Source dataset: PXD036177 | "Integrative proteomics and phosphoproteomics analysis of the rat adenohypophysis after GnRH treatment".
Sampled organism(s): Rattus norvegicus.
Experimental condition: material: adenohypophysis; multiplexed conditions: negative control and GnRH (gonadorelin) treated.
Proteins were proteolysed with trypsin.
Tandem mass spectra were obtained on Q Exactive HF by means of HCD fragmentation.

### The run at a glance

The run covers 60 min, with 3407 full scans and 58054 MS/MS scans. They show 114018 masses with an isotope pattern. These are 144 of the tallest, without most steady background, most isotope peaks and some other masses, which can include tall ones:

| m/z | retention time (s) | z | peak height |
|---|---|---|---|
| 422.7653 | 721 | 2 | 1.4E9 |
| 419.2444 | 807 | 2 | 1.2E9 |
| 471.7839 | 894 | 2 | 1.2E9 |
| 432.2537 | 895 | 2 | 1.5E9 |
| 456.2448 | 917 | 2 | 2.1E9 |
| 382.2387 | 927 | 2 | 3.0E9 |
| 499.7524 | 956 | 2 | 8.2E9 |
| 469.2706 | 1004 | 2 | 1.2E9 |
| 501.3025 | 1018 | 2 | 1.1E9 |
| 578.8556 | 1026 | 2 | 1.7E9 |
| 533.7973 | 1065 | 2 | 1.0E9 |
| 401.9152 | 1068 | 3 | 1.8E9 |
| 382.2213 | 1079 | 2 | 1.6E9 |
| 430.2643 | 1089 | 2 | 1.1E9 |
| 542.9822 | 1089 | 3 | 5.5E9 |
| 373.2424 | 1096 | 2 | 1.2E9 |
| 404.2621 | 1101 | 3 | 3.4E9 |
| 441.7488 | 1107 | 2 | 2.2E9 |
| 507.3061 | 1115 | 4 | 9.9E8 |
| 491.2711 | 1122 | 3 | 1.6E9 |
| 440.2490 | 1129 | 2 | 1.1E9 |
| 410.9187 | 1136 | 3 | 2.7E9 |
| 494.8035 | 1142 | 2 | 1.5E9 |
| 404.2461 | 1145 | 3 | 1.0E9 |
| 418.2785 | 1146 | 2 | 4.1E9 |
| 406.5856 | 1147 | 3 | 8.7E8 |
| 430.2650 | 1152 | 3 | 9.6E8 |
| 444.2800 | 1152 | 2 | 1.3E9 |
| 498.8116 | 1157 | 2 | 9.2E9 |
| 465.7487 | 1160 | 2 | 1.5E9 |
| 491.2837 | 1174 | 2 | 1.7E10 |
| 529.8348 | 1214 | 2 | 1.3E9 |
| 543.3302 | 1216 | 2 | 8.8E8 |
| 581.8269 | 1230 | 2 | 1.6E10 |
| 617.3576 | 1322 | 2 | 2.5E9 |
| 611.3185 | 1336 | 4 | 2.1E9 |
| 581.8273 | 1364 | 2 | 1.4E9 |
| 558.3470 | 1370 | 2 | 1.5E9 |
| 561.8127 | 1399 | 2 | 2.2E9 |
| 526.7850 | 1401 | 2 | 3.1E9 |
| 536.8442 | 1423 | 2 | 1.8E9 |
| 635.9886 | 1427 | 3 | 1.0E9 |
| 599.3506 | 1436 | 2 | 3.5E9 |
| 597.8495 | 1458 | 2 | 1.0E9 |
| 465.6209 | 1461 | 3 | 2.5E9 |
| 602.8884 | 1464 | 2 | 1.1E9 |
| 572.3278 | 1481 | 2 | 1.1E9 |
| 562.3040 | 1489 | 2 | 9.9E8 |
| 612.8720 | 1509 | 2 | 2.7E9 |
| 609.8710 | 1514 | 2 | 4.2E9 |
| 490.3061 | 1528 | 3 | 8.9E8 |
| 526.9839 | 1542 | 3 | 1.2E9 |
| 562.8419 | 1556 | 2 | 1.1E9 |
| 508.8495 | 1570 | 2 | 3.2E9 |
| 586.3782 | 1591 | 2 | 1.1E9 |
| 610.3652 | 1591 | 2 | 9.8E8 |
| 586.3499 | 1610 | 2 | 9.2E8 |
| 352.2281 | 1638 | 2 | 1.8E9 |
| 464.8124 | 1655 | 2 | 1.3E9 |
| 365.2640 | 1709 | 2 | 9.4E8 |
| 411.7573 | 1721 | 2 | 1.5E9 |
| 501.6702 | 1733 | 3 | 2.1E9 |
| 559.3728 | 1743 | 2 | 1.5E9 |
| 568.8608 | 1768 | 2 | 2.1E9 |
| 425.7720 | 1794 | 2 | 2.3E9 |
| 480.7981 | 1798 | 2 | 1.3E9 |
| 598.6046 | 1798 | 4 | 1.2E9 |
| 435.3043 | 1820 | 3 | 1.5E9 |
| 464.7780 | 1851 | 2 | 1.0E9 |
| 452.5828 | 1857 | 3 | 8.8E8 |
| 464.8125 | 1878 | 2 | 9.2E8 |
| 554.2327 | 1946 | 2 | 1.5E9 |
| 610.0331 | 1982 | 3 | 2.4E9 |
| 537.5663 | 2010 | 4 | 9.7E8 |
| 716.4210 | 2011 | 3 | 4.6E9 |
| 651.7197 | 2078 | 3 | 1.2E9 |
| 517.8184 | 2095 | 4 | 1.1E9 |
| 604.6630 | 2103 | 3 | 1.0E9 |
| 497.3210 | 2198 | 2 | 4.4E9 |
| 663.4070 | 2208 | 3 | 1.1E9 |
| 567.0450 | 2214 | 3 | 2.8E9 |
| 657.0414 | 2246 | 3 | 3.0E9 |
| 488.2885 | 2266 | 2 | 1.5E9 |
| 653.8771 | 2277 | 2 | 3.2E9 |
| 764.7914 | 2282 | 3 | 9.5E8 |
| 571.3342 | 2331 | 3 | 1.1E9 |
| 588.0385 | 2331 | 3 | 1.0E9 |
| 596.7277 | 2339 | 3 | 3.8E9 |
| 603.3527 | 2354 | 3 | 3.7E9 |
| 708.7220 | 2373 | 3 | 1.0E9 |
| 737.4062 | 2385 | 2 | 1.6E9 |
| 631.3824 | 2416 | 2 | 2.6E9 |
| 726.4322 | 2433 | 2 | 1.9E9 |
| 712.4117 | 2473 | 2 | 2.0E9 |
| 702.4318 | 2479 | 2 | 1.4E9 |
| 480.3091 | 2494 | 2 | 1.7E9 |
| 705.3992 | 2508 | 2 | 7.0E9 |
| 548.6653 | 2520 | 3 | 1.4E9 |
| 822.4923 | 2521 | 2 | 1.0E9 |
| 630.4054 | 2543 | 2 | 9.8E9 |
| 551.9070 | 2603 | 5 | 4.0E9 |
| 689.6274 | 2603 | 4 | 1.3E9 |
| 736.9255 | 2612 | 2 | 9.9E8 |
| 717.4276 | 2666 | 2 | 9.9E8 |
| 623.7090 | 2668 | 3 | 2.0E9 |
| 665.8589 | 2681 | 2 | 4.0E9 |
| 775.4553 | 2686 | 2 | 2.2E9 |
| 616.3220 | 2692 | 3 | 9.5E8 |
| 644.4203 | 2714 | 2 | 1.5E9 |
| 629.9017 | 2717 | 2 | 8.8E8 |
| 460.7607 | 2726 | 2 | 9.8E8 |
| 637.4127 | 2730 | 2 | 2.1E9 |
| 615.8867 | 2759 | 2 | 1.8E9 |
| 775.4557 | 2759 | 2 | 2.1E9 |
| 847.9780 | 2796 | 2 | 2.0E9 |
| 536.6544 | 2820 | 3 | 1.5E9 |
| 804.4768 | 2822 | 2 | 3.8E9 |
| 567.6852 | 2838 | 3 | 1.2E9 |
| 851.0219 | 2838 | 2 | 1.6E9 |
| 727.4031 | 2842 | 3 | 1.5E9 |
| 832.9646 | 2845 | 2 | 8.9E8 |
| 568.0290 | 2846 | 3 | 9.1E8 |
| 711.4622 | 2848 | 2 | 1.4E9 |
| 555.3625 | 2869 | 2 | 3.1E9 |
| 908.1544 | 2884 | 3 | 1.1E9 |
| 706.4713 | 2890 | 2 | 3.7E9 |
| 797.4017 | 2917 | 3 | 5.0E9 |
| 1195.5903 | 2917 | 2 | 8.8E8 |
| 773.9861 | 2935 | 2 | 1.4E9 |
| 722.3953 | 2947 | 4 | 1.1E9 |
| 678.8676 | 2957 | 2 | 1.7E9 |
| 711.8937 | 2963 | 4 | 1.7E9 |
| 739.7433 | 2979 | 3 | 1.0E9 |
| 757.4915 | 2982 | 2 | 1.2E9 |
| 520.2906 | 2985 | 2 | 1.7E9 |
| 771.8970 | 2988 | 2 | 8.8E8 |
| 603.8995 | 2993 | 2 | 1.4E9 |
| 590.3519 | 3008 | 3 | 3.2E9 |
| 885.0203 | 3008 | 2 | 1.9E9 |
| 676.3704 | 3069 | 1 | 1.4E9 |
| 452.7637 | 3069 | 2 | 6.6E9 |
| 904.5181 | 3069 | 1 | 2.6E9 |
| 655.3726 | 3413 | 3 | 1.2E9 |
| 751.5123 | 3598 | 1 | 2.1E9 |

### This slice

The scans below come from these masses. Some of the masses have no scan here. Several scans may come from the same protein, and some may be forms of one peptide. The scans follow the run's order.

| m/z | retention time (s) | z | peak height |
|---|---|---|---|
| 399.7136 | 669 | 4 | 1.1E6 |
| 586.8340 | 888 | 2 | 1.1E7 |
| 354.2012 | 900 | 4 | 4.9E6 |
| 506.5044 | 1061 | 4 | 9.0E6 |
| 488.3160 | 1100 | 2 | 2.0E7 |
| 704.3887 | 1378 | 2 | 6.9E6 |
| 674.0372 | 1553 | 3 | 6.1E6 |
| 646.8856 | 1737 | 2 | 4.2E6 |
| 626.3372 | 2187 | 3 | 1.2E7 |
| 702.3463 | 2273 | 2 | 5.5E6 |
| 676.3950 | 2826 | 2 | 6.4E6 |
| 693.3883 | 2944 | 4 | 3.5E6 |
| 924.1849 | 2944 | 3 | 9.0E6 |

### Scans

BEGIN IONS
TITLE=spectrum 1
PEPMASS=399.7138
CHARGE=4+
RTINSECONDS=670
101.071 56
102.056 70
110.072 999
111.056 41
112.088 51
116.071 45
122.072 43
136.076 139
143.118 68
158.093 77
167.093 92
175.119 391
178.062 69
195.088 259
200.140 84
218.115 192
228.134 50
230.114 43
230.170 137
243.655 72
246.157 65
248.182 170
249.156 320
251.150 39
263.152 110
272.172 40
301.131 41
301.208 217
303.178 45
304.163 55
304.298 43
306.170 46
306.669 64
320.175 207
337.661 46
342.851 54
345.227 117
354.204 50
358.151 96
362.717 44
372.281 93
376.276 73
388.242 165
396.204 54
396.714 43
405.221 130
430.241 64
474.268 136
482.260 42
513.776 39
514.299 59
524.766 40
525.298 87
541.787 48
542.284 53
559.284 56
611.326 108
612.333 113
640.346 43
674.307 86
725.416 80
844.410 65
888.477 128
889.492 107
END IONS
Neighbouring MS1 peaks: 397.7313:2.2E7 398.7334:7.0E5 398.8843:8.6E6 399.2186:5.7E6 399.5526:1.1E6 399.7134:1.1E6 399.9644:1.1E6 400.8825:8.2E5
Best match: not identified

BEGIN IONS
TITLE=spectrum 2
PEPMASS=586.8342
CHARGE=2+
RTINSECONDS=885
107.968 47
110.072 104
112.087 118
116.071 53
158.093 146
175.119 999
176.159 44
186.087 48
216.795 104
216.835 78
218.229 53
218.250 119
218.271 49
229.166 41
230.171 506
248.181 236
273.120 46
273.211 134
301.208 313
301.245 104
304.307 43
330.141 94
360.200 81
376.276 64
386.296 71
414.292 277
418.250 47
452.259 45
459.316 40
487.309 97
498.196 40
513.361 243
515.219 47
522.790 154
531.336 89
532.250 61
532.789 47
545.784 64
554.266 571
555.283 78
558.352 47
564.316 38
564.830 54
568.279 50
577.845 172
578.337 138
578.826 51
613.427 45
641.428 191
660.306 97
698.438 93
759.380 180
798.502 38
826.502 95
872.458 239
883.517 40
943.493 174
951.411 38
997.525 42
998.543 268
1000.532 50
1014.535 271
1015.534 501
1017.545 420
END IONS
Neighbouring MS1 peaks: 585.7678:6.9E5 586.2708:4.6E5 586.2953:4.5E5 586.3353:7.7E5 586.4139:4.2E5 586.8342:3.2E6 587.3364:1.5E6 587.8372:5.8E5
Best match: (+229.16)-AIVQGQGDR
Certainty: very strong, 99%
Assignments: {"Imm-R-17": 112.09, "y1-17": 158.09, "y1": 175.12, "internal-QG": 186.09, "whole tag": 230.17, "y2-17": 273.12, "a1": 273.21, "b1": 301.21, "y3-17": 330.14, "a2": 386.30, "b2": 414.29, "b3": 513.36, "y5-17": 515.22, "y5": 532.25, "a4": 613.43, "b4": 641.43, "y6": 660.31, "b5": 698.44, "y7": 759.38, "a6": 798.50, "b6": 826.50, "y8": 872.46, "b7": 883.52, "b8": 998.54}

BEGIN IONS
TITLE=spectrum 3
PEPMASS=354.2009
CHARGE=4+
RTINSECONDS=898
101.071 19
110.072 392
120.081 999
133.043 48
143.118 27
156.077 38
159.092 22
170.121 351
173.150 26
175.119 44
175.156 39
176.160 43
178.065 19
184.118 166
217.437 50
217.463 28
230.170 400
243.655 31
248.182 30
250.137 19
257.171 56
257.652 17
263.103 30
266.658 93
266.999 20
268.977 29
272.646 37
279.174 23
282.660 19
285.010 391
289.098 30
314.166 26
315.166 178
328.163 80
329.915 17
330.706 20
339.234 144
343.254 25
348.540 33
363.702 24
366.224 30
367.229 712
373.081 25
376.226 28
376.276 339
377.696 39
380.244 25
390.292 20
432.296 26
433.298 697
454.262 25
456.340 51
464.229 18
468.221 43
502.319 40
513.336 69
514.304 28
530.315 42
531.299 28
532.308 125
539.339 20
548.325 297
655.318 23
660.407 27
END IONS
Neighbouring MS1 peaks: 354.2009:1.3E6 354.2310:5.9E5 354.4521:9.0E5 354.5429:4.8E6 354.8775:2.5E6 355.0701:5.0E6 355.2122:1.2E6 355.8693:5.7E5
Best match: (+229.16)-HC(+57.02)QVFHK(+229.16)
Certainty: strong, 95%
Assignments: {"Imm-Q": 101.07, "Imm-H": 110.07, "Imm-F": 120.08, "Imm-C(cam)": 133.04, "b1(2+)": 184.12, "whole tag": 230.17, "y2(2+)": 257.17, "internal-C(+57.02)Q": 289.10, "b3(2+)": 328.16, "y3(2+)": 330.71, "a1": 339.23, "b1": 367.23, "y1": 376.28, "b4(2+)": 377.70, "y4(2+)": 380.24, "y2": 513.34, "b3": 655.32, "y3": 660.41}

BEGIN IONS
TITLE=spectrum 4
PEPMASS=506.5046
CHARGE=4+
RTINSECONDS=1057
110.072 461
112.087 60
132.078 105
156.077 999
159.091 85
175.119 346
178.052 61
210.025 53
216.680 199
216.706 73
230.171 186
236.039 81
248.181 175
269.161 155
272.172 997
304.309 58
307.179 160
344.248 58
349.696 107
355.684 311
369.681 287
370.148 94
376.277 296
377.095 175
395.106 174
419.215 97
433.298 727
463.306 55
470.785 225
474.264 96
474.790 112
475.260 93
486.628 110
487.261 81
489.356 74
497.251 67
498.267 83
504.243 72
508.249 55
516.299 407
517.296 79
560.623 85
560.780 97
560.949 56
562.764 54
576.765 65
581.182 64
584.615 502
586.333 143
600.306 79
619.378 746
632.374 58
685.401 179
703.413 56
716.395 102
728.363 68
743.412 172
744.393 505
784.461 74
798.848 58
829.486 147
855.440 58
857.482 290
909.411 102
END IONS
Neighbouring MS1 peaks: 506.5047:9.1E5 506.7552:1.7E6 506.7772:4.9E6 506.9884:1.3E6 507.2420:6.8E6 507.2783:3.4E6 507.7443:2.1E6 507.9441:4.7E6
Best match: unknown

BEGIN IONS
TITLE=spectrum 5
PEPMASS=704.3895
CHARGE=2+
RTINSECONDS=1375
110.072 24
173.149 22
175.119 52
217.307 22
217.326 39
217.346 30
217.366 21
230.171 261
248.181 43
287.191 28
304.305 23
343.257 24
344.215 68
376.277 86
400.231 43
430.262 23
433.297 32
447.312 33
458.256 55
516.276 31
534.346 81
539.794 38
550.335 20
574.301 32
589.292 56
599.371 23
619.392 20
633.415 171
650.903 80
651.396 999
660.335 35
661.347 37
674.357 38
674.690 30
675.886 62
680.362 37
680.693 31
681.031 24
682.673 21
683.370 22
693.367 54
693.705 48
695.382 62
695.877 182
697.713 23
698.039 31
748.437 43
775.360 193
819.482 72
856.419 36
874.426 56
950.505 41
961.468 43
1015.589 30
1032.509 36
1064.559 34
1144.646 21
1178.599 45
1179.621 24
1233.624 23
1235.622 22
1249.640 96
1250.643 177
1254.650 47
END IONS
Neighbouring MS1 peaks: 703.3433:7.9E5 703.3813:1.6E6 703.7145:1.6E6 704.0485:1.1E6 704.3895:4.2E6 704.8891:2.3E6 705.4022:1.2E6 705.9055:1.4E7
Best match: (+229.16)-NNMADVSAK(+229.16)
Certainty: very strong, 99%
Assignments: {"whole tag": 230.17, "b1": 344.22, "y1": 376.28, "a2": 430.26, "y2": 447.31, "b2": 458.26, "y3": 534.35, "b3": 589.29, "y4": 633.42, "b4": 660.34, "precursor-18(2+)": 695.38, "precursor-17(2+)": 695.88, "y5": 748.44, "b5": 775.36, "y6": 819.48, "b6-18": 856.42, "b6": 874.43, "y7": 950.51, "b7": 961.47, "b8": 1032.51, "y8": 1064.56}

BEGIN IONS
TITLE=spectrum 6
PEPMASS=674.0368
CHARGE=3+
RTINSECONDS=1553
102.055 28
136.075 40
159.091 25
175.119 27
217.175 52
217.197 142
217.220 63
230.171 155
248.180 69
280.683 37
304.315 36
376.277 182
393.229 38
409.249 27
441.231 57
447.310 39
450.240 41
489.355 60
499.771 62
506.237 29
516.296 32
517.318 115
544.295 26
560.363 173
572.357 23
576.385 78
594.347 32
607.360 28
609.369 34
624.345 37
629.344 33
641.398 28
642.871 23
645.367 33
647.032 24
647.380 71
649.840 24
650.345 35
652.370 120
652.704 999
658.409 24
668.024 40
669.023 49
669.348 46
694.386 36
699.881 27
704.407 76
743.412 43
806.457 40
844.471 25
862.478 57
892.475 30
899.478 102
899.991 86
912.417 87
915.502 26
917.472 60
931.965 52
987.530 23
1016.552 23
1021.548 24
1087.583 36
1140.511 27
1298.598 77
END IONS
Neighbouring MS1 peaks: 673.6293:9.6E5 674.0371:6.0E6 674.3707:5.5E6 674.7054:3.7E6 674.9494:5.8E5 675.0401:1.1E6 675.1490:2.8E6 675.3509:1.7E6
Best match: (+229.16)-TSVPESSVAAGTGSPSK(+229.16)
Certainty: very strong, 99%
Assignments: {"Imm-E": 102.06, "whole tag": 230.17, "y3(2+)": 280.68, "y1": 376.28, "b3": 517.32, "y3": 560.36, "precursor-18(3+)": 668.02, "y5": 704.41, "b5": 743.41, "y7-18": 844.47, "y7": 862.48, "b7-18": 899.48, "y8-18": 915.50, "b7": 917.47, "y9-17": 987.53, "b8": 1016.55, "b9": 1087.58}

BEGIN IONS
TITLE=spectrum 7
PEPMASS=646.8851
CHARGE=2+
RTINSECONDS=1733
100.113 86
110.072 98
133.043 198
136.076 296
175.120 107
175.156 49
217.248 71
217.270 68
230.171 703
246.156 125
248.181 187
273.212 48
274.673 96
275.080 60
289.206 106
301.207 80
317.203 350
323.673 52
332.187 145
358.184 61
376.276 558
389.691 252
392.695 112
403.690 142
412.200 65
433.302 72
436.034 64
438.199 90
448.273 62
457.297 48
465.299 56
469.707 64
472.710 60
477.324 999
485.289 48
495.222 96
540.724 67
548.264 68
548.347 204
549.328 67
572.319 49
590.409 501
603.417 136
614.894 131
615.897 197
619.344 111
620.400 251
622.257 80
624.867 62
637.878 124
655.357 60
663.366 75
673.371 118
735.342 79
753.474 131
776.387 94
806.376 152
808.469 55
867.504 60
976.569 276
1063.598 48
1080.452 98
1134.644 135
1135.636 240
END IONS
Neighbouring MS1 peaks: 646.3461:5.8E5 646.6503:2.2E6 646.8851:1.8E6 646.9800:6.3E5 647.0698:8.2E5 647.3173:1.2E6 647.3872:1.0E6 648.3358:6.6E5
Best match: (+229.16)-SPASTPFK(+229.16)
Certainty: very strong, 98%
Assignments: {"whole tag": 230.17, "a1": 289.21, "b1": 317.20, "y1": 376.28, "a3": 457.30, "b3": 485.29, "b4": 572.32, "y3": 620.40, "precursor-18(2+)": 637.88, "b5-18": 655.36, "b5": 673.37, "y5": 808.47, "y7": 976.57}

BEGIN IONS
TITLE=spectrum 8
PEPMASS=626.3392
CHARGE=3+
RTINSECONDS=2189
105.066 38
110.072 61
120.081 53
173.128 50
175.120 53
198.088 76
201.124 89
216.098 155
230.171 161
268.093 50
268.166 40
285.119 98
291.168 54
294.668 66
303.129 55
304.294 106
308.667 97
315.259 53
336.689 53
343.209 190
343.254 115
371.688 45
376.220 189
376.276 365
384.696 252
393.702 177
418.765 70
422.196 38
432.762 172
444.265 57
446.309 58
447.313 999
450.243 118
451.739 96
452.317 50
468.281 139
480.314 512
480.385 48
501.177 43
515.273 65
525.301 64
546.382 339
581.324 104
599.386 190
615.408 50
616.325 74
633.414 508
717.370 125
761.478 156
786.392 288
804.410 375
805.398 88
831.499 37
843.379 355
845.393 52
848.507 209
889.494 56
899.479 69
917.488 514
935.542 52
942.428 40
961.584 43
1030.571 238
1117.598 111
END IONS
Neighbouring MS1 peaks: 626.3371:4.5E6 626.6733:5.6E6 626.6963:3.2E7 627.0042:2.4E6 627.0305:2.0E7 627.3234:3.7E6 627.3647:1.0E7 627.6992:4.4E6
Best match: (+229.16)-DVHLGLAVPC(+57.02)QDPAR
Certainty: very strong, 98%
Assignments: {"Imm-H": 110.07, "y1": 175.12, "whole tag": 230.17, "b3(2+)": 291.17, "y3": 343.21, "b5(2+)": 376.22, "y7(2+)": 422.20, "b6(2+)": 432.76, "b2": 444.27, "b7(2+)": 468.28, "b3": 581.32, "y13(2+)": 717.37, "y7": 843.38, "b7": 935.54}
Probable co-eluting peptide: (+229.16)-GNNTTSLLSQSVAK(+229.16), charge 3, m/z 626.70; its peaks: y1 376.28, y2 447.31, y3 546.38, b4 616.33, y4 633.41, y5 761.48, b6 804.41, y6 848.51, b7 917.49, y7 961.58, b8 1030.57

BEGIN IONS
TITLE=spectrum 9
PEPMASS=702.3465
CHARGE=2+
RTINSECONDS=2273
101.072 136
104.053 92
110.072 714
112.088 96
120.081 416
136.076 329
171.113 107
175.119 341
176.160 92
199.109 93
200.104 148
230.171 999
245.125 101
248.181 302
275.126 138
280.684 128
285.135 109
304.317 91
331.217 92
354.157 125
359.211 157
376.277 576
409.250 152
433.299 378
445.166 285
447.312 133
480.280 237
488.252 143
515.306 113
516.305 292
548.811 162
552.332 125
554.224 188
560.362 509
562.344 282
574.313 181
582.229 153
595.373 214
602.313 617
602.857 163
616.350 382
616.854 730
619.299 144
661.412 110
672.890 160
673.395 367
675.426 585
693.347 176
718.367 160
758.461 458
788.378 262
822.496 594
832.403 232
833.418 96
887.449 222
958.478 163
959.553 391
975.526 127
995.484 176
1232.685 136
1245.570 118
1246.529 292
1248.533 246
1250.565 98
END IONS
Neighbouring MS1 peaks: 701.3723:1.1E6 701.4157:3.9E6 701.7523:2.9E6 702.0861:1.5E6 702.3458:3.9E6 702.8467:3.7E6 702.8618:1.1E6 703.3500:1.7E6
Best match: (+229.16)-EEMVNYFSR
Certainty: very strong, 99%
Assignments: {"Imm-M": 104.05, "Imm-R-17": 112.09, "Imm-F": 120.08, "Imm-Y": 136.08, "y1": 175.12, "whole tag": 230.17, "y2-17": 245.13, "a1": 331.22, "b1": 359.21, "b2": 488.25, "b3": 619.30, "precursor-18(2+)": 693.35, "b4": 718.37, "b5": 832.40, "b6": 995.48}

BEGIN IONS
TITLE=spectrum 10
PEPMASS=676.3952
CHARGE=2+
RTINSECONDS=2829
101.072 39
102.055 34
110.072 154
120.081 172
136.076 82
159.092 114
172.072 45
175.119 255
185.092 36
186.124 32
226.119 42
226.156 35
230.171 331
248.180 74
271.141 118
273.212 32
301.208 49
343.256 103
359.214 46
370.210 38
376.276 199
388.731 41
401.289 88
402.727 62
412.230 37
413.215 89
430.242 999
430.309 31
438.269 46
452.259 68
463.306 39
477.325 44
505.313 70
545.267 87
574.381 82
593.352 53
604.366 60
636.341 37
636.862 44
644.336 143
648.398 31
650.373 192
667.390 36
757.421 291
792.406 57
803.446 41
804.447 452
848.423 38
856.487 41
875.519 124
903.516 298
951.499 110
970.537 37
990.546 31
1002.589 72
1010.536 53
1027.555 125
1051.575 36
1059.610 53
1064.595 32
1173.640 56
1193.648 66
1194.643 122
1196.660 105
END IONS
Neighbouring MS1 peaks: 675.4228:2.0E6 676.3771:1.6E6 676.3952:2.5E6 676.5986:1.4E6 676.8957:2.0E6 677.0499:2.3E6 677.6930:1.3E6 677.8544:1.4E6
Best match: (+229.16)-AFSLTSDLIR
Certainty: strong, 90%
Assignments: {"Imm-F": 120.08, "y1": 175.12, "whole tag": 230.17, "a1": 273.21, "b1": 301.21, "y3": 401.29, "b4": 648.40, "precursor-18(2+)": 667.39, "b7": 951.50, "y9": 1051.58, "b8": 1064.60}
Probable co-eluting peptide: (+229.16)-LYSGPGVVGNVLVDPSAR, charge 3, m/z 677.05; its peaks: y4 430.24, y5 545.27, b3 593.35, y6 644.34, b4 650.37, y7 757.42, b6 804.45, y8 856.49, b7 903.52, y9 970.54, b8 1002.59, y10 1027.56, b9 1059.61

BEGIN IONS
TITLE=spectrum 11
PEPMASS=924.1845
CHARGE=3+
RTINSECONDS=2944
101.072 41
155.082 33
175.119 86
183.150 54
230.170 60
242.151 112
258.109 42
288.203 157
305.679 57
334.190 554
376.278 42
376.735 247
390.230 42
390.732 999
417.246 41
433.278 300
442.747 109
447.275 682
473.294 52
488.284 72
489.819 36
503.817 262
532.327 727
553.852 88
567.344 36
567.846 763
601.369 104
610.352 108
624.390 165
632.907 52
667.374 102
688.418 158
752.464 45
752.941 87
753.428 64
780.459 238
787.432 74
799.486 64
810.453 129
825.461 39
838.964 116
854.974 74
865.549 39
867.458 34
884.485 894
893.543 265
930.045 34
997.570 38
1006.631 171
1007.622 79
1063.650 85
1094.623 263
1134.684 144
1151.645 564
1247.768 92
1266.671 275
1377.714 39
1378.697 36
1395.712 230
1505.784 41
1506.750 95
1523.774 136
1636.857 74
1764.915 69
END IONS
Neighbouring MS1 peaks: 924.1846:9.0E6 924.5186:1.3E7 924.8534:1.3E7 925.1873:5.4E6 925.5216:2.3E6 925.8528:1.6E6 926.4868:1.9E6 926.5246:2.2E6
Best match: (+229.16)-AATHGLILGALQEDGPLPGELAELR
Certainty: very strong, 99%
Assignments: {"Imm-Q": 101.07, "internal-GP": 155.08, "y1": 175.12, "whole tag": 230.17, "internal-LQ": 242.15, "internal-QE": 258.11, "y2": 288.20, "b4(2+)": 305.68, "b5(2+)": 334.19, "b6(2+)": 390.73, "y3": 417.25, "y8(2+)": 442.75, "b7(2+)": 447.28, "b3": 473.29, "y4": 488.28, "b8(2+)": 503.82, "b9(2+)": 532.33, "b10(2+)": 567.85, "y5": 601.37, "b4": 610.35, "b11(2+)": 624.39, "b5": 667.37, "b12(2+)": 688.42, "a6": 752.46, "b13(2+)": 752.94, "b6": 780.46, "y7": 787.43, "b14(2+)": 810.45, "b15(2+)": 838.96, "a7": 865.55, "y8-17": 867.46, "y8": 884.49, "b7": 893.54, "y9": 997.57, "b8": 1006.63, "b9": 1063.65, "y10": 1094.62, "b10": 1134.68, "y11": 1151.65, "b11": 1247.77, "y12": 1266.67, "y13-18": 1377.71, "y13-17": 1378.70, "y13": 1395.71, "y14-17": 1506.75, "y14": 1523.77, "y15": 1636.86, "y17": 1764.92}

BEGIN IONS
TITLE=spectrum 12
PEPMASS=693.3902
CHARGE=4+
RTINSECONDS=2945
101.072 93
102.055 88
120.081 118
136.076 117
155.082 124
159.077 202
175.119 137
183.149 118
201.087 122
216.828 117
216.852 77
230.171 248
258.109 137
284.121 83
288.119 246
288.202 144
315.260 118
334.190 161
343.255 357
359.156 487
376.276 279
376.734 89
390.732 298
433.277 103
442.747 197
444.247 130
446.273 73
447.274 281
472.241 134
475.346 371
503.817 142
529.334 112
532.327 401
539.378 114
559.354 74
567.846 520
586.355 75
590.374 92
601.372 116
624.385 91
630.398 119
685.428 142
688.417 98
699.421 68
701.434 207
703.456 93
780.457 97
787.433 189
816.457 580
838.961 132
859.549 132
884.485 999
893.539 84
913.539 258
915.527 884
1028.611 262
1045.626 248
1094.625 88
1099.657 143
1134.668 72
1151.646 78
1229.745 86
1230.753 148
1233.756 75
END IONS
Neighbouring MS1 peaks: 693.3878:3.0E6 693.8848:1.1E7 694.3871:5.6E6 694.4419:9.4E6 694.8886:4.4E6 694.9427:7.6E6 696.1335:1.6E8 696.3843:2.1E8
The same neutral mass as scan 11, in a different charge state and at about the same time. The peaks in common include scan 11's y1, y2, y5, y7, y8, y8(2+), y10 and y11.
Best match: (+229.16)-AATHGLILGALQEDGPLPGELAELR
Certainty: very strong, 99%
Assignments: {"Imm-Q": 101.07, "Imm-E": 102.06, "y1": 175.12, "whole tag": 230.17, "y2": 288.20, "b5(2+)": 334.19, "b6(2+)": 390.73, "y8(2+)": 442.75, "b7(2+)": 447.27, "b8(2+)": 503.82, "b9(2+)": 532.33, "b10(2+)": 567.85, "y5": 601.37, "b11(2+)": 624.39, "b12(2+)": 688.42, "b6": 780.46, "y7": 787.43, "b15(2+)": 838.96, "y8": 884.49, "b7": 893.54, "y10": 1094.63, "y11": 1151.65}

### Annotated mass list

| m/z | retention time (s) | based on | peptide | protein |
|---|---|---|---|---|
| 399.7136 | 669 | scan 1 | unknown | - |
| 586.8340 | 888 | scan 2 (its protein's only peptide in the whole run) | (+229.16)-AIVQGQGDR | Tsc2 (rests on one peptide) |
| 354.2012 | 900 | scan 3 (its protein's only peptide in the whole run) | (+229.16)-HC(+57.02)QVFHK(+229.16) | Zfp592 (rests on one peptide) |
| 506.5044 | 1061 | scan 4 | unknown | - |
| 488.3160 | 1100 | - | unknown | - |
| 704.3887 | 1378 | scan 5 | (+229.16)-NNMADVSAK(+229.16) | Rusf1 |
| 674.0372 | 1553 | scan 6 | (+229.16)-TSVPESSVAAGTGSPSK(+229.16) | Limch1 |
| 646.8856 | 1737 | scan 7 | (+229.16)-SPASTPFK(+229.16) | Limch1 |
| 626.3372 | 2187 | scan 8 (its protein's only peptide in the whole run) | (+229.16)-DVHLGLAVPC(+57.02)QDPAR | Ufsp1 (rests on one peptide) |
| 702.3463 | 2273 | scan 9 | (+229.16)-EEMVNYFSR | Naa35 |
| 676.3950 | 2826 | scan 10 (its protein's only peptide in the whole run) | (+229.16)-AFSLTSDLIR | Zscan26 (rests on one peptide) |
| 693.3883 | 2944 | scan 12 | (+229.16)-AATHGLILGALQEDGPLPGELAELR | Rusf1 |
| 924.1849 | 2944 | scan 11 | (+229.16)-AATHGLILGALQEDGPLPGELAELR | Rusf1 |

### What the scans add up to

- Scans 5, 11 and 12: 2 peptides of RUS family member 1 (Rusf1, Q499P8). These scans cover residues 220-228 and 379-403 of its 466 residues.
- Scans 6 and 7: 2 peptides of LIM and calponin homology domains 1 (Limch1, A0A8I5XVC5). These scans cover residues 960-976 and 1231-1238 of its 1561 residues.